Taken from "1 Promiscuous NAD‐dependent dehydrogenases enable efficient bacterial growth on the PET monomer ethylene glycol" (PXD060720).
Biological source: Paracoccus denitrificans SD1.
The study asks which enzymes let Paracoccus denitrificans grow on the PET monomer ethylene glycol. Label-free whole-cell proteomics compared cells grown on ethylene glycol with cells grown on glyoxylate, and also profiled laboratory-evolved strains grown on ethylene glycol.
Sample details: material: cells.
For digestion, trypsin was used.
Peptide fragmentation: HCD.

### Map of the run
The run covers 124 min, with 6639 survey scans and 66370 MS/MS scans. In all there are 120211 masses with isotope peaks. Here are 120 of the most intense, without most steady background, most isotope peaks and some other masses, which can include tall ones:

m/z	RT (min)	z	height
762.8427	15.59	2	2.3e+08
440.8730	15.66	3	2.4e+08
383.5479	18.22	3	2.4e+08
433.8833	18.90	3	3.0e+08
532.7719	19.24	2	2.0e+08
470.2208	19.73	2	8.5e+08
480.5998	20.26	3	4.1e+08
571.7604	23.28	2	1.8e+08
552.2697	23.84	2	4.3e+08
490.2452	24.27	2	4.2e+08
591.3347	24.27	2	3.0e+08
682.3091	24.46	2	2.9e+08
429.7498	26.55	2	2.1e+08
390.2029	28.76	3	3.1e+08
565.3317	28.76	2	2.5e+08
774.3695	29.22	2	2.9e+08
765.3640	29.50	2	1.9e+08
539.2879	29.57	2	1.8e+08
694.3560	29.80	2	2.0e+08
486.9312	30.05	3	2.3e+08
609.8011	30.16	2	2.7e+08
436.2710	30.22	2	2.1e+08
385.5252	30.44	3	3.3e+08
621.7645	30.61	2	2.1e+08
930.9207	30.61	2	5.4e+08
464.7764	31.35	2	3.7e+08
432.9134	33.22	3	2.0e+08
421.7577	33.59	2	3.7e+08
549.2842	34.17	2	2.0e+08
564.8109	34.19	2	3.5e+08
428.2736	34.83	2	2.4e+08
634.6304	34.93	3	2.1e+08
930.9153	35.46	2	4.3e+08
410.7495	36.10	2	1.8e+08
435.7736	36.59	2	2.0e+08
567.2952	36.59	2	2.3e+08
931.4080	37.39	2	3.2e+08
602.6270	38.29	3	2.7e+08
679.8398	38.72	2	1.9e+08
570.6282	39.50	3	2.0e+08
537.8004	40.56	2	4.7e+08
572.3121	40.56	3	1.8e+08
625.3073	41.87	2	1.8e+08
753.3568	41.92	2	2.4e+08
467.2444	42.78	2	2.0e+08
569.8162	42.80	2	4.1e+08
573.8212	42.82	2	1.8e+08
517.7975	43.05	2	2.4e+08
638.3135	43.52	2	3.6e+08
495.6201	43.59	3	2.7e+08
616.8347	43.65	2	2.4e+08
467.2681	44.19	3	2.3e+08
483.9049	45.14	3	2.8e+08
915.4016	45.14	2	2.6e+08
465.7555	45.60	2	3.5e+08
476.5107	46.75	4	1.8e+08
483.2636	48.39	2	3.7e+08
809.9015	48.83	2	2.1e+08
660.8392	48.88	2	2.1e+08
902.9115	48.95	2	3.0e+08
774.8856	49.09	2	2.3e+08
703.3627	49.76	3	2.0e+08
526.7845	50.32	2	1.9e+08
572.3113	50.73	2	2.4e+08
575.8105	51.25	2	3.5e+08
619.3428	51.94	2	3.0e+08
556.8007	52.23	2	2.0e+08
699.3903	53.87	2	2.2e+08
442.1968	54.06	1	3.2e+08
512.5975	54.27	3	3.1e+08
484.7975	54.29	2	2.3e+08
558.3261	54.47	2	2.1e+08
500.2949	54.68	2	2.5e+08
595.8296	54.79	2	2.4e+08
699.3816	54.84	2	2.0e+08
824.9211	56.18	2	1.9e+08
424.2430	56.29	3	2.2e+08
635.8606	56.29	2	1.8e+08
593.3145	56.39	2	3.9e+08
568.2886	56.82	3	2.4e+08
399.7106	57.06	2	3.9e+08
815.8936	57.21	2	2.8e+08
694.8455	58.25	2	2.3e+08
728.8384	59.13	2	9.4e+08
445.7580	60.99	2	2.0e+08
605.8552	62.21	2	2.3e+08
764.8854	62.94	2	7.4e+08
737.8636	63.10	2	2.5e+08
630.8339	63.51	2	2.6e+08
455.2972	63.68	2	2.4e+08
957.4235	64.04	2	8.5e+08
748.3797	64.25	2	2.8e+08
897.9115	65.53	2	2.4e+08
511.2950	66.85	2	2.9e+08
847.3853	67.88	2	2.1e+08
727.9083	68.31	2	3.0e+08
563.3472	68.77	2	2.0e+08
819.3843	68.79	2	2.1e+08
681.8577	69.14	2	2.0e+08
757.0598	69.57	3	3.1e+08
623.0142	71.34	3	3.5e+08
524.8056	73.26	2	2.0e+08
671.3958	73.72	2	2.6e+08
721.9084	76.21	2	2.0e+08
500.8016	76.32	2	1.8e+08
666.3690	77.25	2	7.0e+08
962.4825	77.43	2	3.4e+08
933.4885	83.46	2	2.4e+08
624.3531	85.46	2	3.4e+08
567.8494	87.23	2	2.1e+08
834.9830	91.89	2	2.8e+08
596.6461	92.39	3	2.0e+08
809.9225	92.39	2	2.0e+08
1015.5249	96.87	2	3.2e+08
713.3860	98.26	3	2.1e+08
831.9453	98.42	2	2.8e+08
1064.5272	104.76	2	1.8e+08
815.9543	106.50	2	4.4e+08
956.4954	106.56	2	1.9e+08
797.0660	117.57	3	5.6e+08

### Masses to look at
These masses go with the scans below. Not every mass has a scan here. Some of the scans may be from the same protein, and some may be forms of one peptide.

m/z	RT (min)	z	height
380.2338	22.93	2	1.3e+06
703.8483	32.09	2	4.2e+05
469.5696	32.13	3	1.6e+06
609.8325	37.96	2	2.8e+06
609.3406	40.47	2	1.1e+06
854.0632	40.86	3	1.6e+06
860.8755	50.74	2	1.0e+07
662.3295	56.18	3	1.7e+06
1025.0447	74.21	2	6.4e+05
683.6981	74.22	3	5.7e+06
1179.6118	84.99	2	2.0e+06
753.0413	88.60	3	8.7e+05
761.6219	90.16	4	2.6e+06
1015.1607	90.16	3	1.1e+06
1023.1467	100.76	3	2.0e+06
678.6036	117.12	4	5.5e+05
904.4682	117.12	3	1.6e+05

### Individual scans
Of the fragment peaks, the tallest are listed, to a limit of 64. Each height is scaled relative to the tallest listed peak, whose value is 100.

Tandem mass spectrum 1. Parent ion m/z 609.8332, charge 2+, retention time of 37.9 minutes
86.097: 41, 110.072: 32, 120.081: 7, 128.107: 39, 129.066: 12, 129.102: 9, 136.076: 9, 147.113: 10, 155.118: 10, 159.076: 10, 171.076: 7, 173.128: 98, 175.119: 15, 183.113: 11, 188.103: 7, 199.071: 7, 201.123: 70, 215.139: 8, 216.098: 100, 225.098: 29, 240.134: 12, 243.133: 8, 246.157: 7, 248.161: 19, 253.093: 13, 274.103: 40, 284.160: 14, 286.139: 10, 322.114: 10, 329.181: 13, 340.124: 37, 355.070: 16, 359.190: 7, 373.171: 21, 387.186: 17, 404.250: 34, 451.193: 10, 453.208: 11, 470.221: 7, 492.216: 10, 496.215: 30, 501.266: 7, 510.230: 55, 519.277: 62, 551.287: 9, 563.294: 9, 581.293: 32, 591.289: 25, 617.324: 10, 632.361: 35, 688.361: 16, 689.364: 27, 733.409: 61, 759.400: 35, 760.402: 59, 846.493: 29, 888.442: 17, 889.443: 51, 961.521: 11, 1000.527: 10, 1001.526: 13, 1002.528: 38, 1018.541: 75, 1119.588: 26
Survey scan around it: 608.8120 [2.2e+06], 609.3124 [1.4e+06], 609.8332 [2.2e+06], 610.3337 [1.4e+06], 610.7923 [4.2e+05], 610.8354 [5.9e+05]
Assignments: 147.113 y(1); 248.161 y(2); 404.250 y(4); 519.277 y(5); 632.361 y(6); 733.409 y(7); 846.493 y(8); 961.521 y(9); 1018.541 y(10); 1119.588 y(11); 201.123 b(2); 373.171 b(4); 129.102 y(1)-H2O; 501.266 y(5)-H2O; 1000.527 y(10)-H2O; 551.287 y(11)-H2O²⁺; 183.113 b(2)-H2O; 240.134 b(3)-H2O; 173.128 a(2); 159.076 int(TG); 215.139 int(LT); 274.103 int(TGD); 286.139 int(GDL); 387.186 int(TGDL); 86.097 imm(L/I)
Call: VTGDLTLN(+0.98)GVTK (99%)

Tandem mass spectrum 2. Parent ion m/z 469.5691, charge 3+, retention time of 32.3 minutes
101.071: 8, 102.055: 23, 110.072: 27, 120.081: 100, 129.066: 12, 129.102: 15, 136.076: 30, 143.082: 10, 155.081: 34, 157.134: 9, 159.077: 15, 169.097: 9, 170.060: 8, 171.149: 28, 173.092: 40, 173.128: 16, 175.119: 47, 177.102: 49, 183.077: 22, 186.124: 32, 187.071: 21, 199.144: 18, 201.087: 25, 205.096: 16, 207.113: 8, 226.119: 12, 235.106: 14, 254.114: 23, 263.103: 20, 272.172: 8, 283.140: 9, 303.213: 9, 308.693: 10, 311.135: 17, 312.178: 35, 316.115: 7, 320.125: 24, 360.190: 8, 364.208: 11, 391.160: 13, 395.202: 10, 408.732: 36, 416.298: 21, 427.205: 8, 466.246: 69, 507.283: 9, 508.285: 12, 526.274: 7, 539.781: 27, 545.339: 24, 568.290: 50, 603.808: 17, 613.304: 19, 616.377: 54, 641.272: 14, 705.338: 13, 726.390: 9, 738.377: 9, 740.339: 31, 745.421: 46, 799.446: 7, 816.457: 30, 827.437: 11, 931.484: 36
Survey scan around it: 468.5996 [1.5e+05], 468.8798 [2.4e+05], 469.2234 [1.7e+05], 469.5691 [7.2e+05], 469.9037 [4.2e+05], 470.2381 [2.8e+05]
Assignments: 175.119 y(1); 303.213 y(2); 416.298 y(3); 545.339 y(4); 616.377 y(5); 308.693 y(5)²⁺; 745.421 y(6); 816.457 y(7); 408.732 y(7)²⁺; 931.484 y(8); 466.246 y(8)²⁺; 539.781 y(9)²⁺; 568.290 y(10)²⁺; 603.808 y(11)²⁺; 201.087 b(2); 364.208 y(6)-H2O²⁺; 183.077 b(2)-H2O; 254.114 b(3)-H2O; 311.135 b(4)-H2O; 102.055 a(1); 173.092 a(2); 101.071 int(AG-CO); 129.066 int(AG); 143.082 int(AA); 159.077 int(DA-CO); 177.102 int(GF-CO); 187.071 int(DA); 205.096 int(GF); 235.106 int(FD-CO); 263.103 int(FD); 316.115 int(DAE); 320.125 int(GFD); 391.160 int(AGFD); 120.081 imm(F)
Call: EAAGFDAEAEIKR (99%)
Further peaks fit a co-eluting peptide: NVM(+15.99)SMTLSVDHR, 3+, precursor 469.22. Ions: 312.178 y(2); 427.205 y(3); 526.274 y(4); 613.304 y(5); 726.390 y(6); 827.437 y(7)

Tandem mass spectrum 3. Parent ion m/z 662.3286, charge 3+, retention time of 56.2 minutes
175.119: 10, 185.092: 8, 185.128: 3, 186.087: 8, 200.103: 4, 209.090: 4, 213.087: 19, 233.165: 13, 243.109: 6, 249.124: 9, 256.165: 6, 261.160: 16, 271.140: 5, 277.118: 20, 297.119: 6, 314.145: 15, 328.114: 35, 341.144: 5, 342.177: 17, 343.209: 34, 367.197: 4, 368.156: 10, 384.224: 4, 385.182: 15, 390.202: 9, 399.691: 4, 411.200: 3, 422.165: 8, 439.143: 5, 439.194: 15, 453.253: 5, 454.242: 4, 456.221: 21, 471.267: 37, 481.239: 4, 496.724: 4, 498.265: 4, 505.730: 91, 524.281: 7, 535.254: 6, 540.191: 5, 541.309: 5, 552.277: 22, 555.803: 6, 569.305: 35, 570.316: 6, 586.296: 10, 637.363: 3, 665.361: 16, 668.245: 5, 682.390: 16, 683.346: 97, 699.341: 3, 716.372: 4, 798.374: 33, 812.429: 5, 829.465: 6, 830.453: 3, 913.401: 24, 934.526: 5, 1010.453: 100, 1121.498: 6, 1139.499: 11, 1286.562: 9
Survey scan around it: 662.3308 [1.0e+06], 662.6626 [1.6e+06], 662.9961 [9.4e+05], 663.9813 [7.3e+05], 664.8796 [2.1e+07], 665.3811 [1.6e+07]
Assignments: no ion series assigned
Call: no peptide assigned

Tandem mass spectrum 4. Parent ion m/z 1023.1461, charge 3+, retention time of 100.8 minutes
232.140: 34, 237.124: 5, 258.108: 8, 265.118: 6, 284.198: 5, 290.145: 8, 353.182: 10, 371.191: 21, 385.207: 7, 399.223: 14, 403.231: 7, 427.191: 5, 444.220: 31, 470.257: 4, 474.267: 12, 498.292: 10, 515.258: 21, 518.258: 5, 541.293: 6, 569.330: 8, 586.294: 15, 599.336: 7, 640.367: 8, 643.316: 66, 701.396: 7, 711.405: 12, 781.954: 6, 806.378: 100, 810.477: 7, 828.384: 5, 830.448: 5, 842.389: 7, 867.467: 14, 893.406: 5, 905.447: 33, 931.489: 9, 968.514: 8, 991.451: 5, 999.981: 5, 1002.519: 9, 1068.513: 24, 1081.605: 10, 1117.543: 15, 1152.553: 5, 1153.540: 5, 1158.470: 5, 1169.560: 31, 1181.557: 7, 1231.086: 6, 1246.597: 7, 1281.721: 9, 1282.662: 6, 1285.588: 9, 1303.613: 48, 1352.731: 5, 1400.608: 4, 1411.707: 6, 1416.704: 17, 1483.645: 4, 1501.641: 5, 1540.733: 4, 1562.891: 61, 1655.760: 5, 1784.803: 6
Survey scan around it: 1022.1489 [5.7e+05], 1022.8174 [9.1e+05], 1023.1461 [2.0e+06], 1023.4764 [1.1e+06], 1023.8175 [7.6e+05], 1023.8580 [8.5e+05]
Assignments: no ion series assigned
Call: unidentified
Some peaks fit a peptide that may have been co-isolated: EQLIPLATVLTPNLPEAAR, 2+, precursor 1023.58. Ions: 258.108 b(2); 371.191 b(3); 867.467 y(8); 968.514 y(9); 1081.605 y(10); 1281.721 y(12); 1562.891 y(15)

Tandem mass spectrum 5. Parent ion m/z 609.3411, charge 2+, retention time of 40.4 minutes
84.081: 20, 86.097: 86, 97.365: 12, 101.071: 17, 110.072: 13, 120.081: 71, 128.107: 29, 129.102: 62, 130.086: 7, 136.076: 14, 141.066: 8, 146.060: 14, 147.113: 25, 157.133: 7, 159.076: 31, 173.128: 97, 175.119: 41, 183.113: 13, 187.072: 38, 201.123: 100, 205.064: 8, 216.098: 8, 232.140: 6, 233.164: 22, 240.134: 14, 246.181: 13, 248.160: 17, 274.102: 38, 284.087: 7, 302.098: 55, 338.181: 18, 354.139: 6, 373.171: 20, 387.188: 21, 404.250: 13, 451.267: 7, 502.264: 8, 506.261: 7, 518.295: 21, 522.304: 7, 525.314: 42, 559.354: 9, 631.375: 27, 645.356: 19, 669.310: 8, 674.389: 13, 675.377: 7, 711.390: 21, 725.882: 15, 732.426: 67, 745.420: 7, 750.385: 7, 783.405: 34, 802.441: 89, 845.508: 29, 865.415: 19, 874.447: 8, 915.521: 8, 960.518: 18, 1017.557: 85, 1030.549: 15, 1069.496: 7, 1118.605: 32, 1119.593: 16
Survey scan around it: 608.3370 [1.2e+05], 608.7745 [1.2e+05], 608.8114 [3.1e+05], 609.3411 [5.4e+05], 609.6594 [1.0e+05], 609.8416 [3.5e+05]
Against scan 1, this peptide measures about 0.98 Da lighter. The peaks in common include that scan's b(2), b(4), y(1), y(2) and y(4). Shifted by that mass: that scan's y(5) to 518.295, y(6) to 631.375, y(7) to 732.426, y(8) to 845.508, y(10) to 1017.557.
Assignments: 147.113 y(1); 248.160 y(2); 404.250 y(4); 518.295 y(5); 631.375 y(6); 732.426 y(7); 845.508 y(8); 1017.557 y(10); 1118.605 y(11); 201.123 b(2); 373.171 b(4); 129.102 y(1)-H2O; 130.086 y(1)-NH3; 183.113 b(2)-H2O; 240.134 b(3)-H2O; 173.128 a(2); 141.066 int(TG-H2O); 159.076 int(TG); 274.102 int(TGD); 387.188 int(TGDL); 84.081 imm(K-NH3); 86.097 imm(L/I)
Call: VTGDLTLNGVTK (99%)

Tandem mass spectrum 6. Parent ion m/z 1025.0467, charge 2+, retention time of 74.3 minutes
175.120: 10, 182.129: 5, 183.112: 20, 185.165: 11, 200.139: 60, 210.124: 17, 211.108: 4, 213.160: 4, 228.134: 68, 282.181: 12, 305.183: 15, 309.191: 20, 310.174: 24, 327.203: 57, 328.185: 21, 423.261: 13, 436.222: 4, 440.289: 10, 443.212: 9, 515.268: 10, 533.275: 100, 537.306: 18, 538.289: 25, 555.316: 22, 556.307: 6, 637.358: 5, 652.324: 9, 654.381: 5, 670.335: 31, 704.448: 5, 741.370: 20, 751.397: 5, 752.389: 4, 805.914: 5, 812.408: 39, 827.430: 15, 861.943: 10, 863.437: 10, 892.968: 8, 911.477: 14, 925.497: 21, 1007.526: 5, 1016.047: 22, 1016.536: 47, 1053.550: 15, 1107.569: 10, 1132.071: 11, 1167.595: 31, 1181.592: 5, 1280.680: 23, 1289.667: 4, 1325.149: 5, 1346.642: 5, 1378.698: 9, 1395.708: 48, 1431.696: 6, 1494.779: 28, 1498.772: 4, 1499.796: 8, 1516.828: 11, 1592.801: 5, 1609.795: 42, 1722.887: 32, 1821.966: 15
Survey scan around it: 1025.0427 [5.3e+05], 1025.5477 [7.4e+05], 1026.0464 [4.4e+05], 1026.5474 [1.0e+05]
Assignments: 305.183 y(3); 436.222 y(4); 533.275 y(5); 670.335 y(6); 741.370 y(7); 812.408 y(8); 925.497 y(9); 1053.550 y(10); 1167.595 y(11); 1280.680 y(12); 1395.708 y(13); 1494.779 y(14); 1609.795 y(15); 1722.887 y(16); 861.943 y(16)²⁺; 1821.966 y(17); 911.477 y(17)²⁺; 228.134 b(2); 327.203 b(3); 440.289 b(4); 555.316 b(5); 654.381 b(6); 1516.828 b(14); 515.268 y(5)-H2O; 652.324 y(6)-H2O; 210.124 b(2)-H2O; 211.108 b(2)-NH3; 309.191 b(3)-H2O; 310.174 b(3)-NH3; 423.261 b(4)-NH3; 537.306 b(5)-H2O; 538.289 b(5)-NH3; 637.358 b(6)-NH3; 751.397 b(7)-H2O; 752.389 b(7)-NH3; 1107.569 b(10)-NH3; 1499.796 b(14)-NH3; 200.139 a(2); 1016.047 precursor-H2O²⁺; 1016.536 precursor-NH3²⁺; 185.165 int(VL-CO); 213.160 int(VL); 328.185 int(VLD); 443.212 int(LDVD)
Call: QVVLDVDLNQIAAHPMTGK (99%)

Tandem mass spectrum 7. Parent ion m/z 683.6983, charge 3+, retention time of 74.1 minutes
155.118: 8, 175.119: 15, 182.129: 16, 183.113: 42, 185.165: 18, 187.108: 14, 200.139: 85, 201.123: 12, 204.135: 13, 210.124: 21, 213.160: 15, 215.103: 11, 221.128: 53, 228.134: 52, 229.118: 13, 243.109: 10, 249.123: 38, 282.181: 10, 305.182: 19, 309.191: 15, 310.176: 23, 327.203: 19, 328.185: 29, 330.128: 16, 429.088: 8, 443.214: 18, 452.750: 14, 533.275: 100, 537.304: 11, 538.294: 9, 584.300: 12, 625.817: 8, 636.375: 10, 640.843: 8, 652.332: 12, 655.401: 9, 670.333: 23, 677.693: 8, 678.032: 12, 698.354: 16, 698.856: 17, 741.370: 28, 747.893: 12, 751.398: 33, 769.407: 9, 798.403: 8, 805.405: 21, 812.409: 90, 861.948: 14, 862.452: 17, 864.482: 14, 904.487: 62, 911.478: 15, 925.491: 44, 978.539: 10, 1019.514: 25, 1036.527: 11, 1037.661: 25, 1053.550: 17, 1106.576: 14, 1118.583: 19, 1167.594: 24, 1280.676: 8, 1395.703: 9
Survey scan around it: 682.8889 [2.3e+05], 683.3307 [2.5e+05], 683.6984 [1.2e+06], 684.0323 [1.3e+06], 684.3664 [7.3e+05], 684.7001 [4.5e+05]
Same neutral mass as scan 6, at another charge and at about the same time. The peaks in common include scan 6's y(8), y(9), y(10), y(11), y(12), y(13), y(16)²⁺ and y(17)²⁺.
Assignments: 204.135 y(2); 305.182 y(3); 533.275 y(5); 670.333 y(6); 741.370 y(7); 812.409 y(8); 925.491 y(9); 1053.550 y(10); 1167.594 y(11); 584.300 y(11)²⁺; 1280.676 y(12); 640.843 y(12)²⁺; 1395.703 y(13); 698.354 y(13)²⁺; 747.893 y(14)²⁺; 805.405 y(15)²⁺; 861.948 y(16)²⁺; 911.478 y(17)²⁺; 228.134 b(2); 327.203 b(3); 769.407 b(7); 187.108 y(2)-NH3; 1036.527 y(10)-NH3; 210.124 b(2)-H2O; 309.191 b(3)-H2O; 310.176 b(3)-NH3; 537.304 b(5)-H2O; 636.375 b(6)-H2O; 751.398 b(7)-H2O; 864.482 b(8)-H2O; 1106.576 b(10)-H2O; 200.139 a(2); 677.693 precursor-H2O³⁺; 185.165 int(VL-CO); 201.123 int(LD-CO); 213.160 int(VL); 215.103 int(DV); 229.118 int(LD); 243.109 int(NQ); 328.185 int(VLD); 330.128 int(DVD); 443.214 int(LDVD); 678.032 precursor-H2O³⁺ 13C; 698.856 y(13)²⁺ 13C; 862.452 y(16)²⁺ 13C
Call: QVVLDVDLNQIAAHPMTGK (99%)

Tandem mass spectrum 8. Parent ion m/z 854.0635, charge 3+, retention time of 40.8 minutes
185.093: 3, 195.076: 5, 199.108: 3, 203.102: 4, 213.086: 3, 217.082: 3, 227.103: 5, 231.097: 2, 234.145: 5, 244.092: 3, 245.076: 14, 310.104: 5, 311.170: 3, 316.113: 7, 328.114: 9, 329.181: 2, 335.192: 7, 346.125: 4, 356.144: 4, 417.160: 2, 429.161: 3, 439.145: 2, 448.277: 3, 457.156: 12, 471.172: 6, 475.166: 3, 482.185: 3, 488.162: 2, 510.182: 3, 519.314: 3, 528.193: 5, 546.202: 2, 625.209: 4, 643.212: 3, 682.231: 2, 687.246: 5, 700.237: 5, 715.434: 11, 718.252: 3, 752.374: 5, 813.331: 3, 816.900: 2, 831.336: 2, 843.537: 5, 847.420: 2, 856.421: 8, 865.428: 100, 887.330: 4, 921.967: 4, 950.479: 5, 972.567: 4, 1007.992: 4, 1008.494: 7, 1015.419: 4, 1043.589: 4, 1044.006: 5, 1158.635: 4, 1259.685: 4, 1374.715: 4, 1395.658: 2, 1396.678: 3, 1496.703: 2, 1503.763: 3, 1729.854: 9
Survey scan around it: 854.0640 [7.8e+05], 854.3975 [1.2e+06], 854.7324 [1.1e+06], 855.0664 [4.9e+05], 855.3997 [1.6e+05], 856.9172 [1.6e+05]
Assignments: 234.145 y(2); 335.192 y(3); 448.277 y(4); 519.314 y(5); 715.434 y(7); 972.567 y(9); 1158.635 y(11); 1259.685 y(12); 1374.715 y(13); 1503.763 y(14); 752.374 y(14)²⁺; 816.900 y(15)²⁺; 1729.854 y(16); 865.428 y(16)²⁺; 921.967 y(17)²⁺; 950.479 y(18)²⁺; 1007.992 y(19)²⁺; 231.097 b(2); 346.125 b(3); 475.166 b(4); 546.202 b(5); 718.252 b(7); 831.336 b(8); 856.421 y(16)-H2O²⁺; 213.086 b(2)-H2O; 328.114 b(3)-H2O; 457.156 b(4)-H2O; 528.193 b(5)-H2O; 700.237 b(7)-H2O; 813.331 b(8)-H2O; 203.102 a(2); 199.108 int(PE-CO); 217.082 int(TD); 227.103 int(PE); 244.092 int(ADG); 245.076 int(DE); 311.170 int(AEK-H2O); 316.113 int(DEA); 329.181 int(AEK); 356.144 int(PEE); 417.160 int(TDEA); 471.172 int(PEED); 687.246 int(PEEDTD); 1008.494 y(19)²⁺ 13C
Call: ETDEADGIPEEDTDAEKPVALTSK (99%)

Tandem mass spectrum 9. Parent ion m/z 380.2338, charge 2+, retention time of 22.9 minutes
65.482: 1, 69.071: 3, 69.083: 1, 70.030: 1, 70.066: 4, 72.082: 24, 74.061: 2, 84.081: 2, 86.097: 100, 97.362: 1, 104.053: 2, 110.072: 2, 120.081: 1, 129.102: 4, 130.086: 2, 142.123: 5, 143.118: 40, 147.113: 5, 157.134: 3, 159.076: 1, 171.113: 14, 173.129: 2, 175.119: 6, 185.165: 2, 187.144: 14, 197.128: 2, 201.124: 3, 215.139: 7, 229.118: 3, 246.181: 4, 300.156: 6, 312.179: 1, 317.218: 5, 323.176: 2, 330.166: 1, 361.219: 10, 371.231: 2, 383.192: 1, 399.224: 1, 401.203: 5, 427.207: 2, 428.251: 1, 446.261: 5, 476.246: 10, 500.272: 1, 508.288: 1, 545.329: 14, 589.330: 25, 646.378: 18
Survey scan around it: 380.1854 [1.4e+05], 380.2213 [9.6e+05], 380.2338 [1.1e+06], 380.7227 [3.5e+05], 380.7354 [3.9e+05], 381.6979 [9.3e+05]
Assignments: 147.113 y(1); 246.181 y(2); 317.218 y(3); 446.261 y(4); 545.329 y(5); 646.378 y(6); 215.139 b(2); 129.102 y(1)-H2O; 130.086 y(1)-NH3; 428.251 y(4)-H2O; 197.128 b(2)-H2O; 187.144 a(2); 371.231 precursor-H2O²⁺; 173.129 int(TV-CO); 201.124 int(TV); 229.118 int(VE); 300.156 int(VEA); 330.166 int(TVE); 401.203 int(TVEA); 72.082 imm(V); 74.061 imm(T); 84.081 imm(K-NH3); 86.097 imm(L/I)
Call: ITVEAVK (99%)
Further peaks fit a co-eluting peptide: AVLDSVR, 2+, precursor 380.22. Ions: 171.113 b(2); 175.119 y(1); 361.219 y(3); 399.224 b(4); 476.246 y(4); 589.330 y(5)

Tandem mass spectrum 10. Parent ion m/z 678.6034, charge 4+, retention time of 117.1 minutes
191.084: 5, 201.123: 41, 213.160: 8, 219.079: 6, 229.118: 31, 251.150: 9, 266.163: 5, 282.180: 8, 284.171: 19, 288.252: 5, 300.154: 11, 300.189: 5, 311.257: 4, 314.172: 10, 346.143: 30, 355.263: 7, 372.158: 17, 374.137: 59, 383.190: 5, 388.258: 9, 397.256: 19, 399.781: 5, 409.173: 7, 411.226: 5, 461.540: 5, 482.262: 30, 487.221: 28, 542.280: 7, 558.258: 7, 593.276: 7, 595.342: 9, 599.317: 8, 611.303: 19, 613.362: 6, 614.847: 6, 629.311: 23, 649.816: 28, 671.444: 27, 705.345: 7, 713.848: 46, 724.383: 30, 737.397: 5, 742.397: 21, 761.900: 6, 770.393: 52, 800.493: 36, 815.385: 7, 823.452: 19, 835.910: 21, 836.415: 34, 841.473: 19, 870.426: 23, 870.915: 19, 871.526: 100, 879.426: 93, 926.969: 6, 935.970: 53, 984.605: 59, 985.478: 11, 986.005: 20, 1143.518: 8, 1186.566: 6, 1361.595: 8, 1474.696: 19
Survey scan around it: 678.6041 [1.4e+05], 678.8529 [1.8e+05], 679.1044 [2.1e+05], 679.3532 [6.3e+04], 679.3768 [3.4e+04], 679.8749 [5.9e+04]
Assignments: 284.171 y(2); 397.256 y(3); 599.317 y(5); 985.478 y(8); 593.276 y(10)²⁺; 649.816 y(11)²⁺; 713.848 y(12)²⁺; 770.393 y(13)²⁺; 835.910 y(14)²⁺; 879.426 y(15)²⁺; 935.970 y(16)²⁺; 229.118 b(2); 300.154 b(3); 542.280 b(5); 629.311 b(6); 742.397 b(7); 841.473 b(8); 870.915 y(15)-NH3²⁺; 926.969 y(16)-H2O²⁺; 611.303 b(6)-H2O; 724.383 b(7)-H2O; 823.452 b(8)-H2O; 201.123 a(2); 191.084 int(SM-CO); 213.160 int(IV); 219.079 int(SM); 251.150 int(LH); 282.180 int(SIV-H2O); 300.189 int(SIV); 314.172 int(EAL); 836.415 y(14)²⁺ 13C
Call: VEALESIVISMLQLAEDRDSDLHK (99%)

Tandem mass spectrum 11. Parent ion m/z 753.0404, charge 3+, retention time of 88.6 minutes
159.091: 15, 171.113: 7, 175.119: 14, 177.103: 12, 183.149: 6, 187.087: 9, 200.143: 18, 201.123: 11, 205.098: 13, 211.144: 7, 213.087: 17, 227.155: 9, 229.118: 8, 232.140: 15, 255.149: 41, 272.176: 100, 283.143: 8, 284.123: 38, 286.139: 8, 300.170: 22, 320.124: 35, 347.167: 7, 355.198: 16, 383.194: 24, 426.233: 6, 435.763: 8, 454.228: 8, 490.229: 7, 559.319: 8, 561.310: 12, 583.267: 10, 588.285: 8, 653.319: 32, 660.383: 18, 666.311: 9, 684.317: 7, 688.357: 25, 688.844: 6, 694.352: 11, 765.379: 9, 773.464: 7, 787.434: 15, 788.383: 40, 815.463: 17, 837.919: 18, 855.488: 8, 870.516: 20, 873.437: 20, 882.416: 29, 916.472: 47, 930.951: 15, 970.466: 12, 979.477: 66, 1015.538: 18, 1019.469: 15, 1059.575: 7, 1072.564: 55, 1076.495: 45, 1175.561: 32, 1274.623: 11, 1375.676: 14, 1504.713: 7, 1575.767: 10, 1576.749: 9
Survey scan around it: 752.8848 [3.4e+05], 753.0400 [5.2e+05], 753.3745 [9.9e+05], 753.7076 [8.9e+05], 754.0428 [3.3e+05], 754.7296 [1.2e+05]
Assignments: 175.119 y(1); 694.352 y(6); 882.416 y(8); 1019.469 y(9); 1076.495 y(10); 1175.561 y(11); 588.285 y(11)²⁺; 1274.623 y(12); 1504.713 y(14); 1575.767 y(15); 788.383 y(15)²⁺; 837.919 y(16)²⁺; 873.437 y(17)²⁺; 930.951 y(18)²⁺; 979.477 y(19)²⁺; 653.319 y(19)³⁺; 300.170 b(2); 688.357 b(13)²⁺; 970.466 y(19)-H2O²⁺; 272.176 a(2); 171.113 int(AV); 183.149 int(LP-CO); 201.123 int(TV); 211.144 int(LP); 213.087 int(PD); 229.118 int(EV); 284.123 int(PDA); 286.139 int(DAV); 383.194 int(PDAV); 454.228 int(PDAVA); 159.091 imm(W)
Call: WLPDAVAETVVGHGMGEVYAR (99%)

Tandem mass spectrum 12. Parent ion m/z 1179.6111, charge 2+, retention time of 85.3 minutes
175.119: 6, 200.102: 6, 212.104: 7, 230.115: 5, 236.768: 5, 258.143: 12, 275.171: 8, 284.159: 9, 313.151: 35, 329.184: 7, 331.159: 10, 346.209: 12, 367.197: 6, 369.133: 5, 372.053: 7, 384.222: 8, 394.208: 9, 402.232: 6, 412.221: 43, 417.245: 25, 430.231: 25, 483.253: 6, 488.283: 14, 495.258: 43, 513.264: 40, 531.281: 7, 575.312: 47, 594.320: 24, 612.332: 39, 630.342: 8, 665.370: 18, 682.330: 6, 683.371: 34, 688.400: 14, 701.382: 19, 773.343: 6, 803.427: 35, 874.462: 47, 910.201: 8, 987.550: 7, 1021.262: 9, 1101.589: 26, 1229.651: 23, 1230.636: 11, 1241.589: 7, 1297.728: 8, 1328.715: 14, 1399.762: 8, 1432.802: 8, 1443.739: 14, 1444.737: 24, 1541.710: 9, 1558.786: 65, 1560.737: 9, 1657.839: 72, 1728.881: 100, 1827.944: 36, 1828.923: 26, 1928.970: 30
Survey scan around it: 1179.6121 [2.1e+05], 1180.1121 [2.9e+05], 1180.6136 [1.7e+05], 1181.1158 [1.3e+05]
Assignments: no ion series assigned
Call: no peptide assigned

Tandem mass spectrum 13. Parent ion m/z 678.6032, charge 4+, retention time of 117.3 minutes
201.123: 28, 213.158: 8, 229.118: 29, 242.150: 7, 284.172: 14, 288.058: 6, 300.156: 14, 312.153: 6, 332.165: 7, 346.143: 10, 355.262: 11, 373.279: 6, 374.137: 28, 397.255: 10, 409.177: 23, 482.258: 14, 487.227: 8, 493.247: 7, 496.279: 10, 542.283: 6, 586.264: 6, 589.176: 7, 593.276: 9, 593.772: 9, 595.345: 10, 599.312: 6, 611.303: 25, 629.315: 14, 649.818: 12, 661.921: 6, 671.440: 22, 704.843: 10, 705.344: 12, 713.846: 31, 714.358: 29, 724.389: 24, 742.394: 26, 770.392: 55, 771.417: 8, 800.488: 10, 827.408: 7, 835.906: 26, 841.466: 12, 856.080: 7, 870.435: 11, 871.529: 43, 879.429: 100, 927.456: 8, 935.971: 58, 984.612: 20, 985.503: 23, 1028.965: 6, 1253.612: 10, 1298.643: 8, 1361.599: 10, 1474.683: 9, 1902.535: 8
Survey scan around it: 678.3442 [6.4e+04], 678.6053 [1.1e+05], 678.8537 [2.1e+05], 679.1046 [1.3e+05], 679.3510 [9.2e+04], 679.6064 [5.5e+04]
The same precursor as scan 10 and at about the same time. The peaks in common include that scan's y(5), y(10)²⁺, y(11)²⁺, y(12)²⁺, y(13)²⁺, y(14)²⁺, y(15)²⁺ and y(16)²⁺.
Assignments: 284.172 y(2); 397.255 y(3); 599.312 y(5); 870.435 y(7); 593.276 y(10)²⁺; 1298.643 y(11); 649.818 y(11)²⁺; 713.846 y(12)²⁺; 770.392 y(13)²⁺; 835.906 y(14)²⁺; 879.429 y(15)²⁺; 935.971 y(16)²⁺; 985.503 y(17)²⁺; 229.118 b(2); 300.156 b(3); 542.283 b(5); 629.315 b(6); 742.394 b(7); 841.466 b(8); 704.843 y(12)-H2O²⁺; 705.344 y(12)-NH3²⁺; 827.408 y(14)-NH3²⁺; 927.456 y(16)-NH3²⁺; 611.303 b(6)-H2O; 724.389 b(7)-H2O; 201.123 a(2); 213.158 int(IV); 242.150 int(LQ); 332.165 int(ISM); 593.772 y(10)²⁺ 13C
Call: VEALESIVISMLQLAEDRDSDLHK (99%)

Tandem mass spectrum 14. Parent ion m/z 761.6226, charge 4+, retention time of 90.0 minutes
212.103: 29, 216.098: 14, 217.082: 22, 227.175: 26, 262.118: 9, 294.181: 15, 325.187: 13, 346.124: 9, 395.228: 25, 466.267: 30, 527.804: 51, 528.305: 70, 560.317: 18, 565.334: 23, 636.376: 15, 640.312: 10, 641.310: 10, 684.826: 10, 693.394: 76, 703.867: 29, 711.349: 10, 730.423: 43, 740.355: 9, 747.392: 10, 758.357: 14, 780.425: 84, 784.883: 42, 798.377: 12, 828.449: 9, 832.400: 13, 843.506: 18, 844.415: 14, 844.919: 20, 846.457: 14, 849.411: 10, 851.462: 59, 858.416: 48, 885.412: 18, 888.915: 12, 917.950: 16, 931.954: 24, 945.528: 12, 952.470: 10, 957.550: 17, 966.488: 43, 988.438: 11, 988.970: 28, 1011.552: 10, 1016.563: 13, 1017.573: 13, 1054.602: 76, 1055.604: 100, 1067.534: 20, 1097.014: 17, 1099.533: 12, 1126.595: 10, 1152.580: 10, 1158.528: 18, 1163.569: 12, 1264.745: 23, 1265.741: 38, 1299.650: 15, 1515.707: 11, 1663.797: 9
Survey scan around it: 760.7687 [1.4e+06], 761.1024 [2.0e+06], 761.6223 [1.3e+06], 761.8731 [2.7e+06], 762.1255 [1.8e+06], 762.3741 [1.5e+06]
Assignments: 294.181 y(2); 395.228 y(3); 466.267 y(4); 565.334 y(5); 636.376 y(6); 693.394 y(7); 780.425 y(8); 851.462 y(9); 966.488 y(10); 1067.534 y(11); 1152.580 b(10); 1299.650 b(11); 784.883 b(14)²⁺; 858.416 b(15)²⁺; 931.954 b(16)²⁺; 988.970 b(17)²⁺; 1097.014 b(19)²⁺; 1163.569 y(12)-H2O; 641.310 b(6)-H2O; 885.412 b(8)-NH3; 849.411 b(15)-H2O²⁺; 216.098 int(NT); 217.082 int(SE); 262.118 int(FN); 346.124 int(SEE)
Call: TVSEELDKHLFGPDFFNTDASGAVATFK (99%)
Further peaks fit a co-eluting peptide: ILISDVQGNAISWSSAGTMGFK, 3+, precursor 761.39. Ions: 227.175 b(2); 640.312 y(6); 711.349 y(7); 798.377 y(8); 1011.552 b(10); 1158.528 y(11)

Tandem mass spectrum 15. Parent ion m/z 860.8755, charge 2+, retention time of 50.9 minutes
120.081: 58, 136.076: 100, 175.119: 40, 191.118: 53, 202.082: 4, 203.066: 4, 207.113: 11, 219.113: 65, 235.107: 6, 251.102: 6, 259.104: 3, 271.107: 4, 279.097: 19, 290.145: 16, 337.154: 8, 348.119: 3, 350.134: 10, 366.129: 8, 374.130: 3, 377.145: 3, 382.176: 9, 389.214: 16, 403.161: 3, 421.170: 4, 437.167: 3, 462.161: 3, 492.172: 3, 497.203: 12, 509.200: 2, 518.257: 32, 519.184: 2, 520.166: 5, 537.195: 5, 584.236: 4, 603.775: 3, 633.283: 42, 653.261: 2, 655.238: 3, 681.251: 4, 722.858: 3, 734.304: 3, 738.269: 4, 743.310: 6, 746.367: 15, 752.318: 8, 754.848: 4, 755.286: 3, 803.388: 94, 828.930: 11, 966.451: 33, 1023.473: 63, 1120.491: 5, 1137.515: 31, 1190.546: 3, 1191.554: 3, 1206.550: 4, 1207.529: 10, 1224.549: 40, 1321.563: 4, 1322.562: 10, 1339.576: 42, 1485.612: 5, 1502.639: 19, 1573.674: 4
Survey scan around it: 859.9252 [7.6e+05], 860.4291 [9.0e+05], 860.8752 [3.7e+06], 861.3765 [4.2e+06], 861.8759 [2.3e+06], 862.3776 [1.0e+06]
Assignments: no ion series assigned
Call: unknown

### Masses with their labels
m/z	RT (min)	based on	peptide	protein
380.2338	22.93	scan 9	ITVEAVK	YceI family protein (A1B0F9)
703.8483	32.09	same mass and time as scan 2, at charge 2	EAAGFDAEAEIKR	YceI family protein (A1B0F9)
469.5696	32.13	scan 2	EAAGFDAEAEIKR	YceI family protein (A1B0F9)
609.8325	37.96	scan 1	VTGDLTLN(+0.98)GVTK	YceI family protein (A1B0F9)
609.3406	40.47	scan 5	VTGDLTLNGVTK	YceI family protein (A1B0F9)
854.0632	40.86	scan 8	ETDEADGIPEEDTDAEKPVALTSK	Uncharacterized protein (A1AYW7)
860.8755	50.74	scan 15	no label	-
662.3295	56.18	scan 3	no label	-
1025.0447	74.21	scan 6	QVVLDVDLNQIAAHPMTGK	YceI family protein (A1B0F9)
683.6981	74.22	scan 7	QVVLDVDLNQIAAHPMTGK	YceI family protein (A1B0F9)
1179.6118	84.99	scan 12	no label	-
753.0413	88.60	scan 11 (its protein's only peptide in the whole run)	WLPDAVAETVVGHGMGEVYAR	Uncharacterized 13.8 kDa protein in nqo9-nqo10 intergenic region (P29911) (rests on one peptide)
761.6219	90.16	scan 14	TVSEELDKHLFGPDFFNTDASGAVATFK	YceI family protein (A1B0F9)
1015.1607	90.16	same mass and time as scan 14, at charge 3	TVSEELDKHLFGPDFFNTDASGAVATFK	YceI family protein (A1B0F9)
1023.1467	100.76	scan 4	no label	-
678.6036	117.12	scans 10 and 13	VEALESIVISMLQLAEDRDSDLHK	Uncharacterized protein (A1AYW7)
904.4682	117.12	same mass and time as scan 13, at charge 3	VEALESIVISMLQLAEDRDSDLHK	Uncharacterized protein (A1AYW7)

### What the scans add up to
- Scans 1, 2, 5, 6, 7, 9 and 14: 5 peptides of YceI family protein (Pden_0892, A1B0F9). These scans cover residues 81-108, 122-165 and 185-191 of its 193 residues.
- Scans 8, 10 and 13: 2 peptides of Uncharacterized protein (Pden_0347, A1AYW7). These scans cover residues 48-71 and 83-106 of its 119 residues.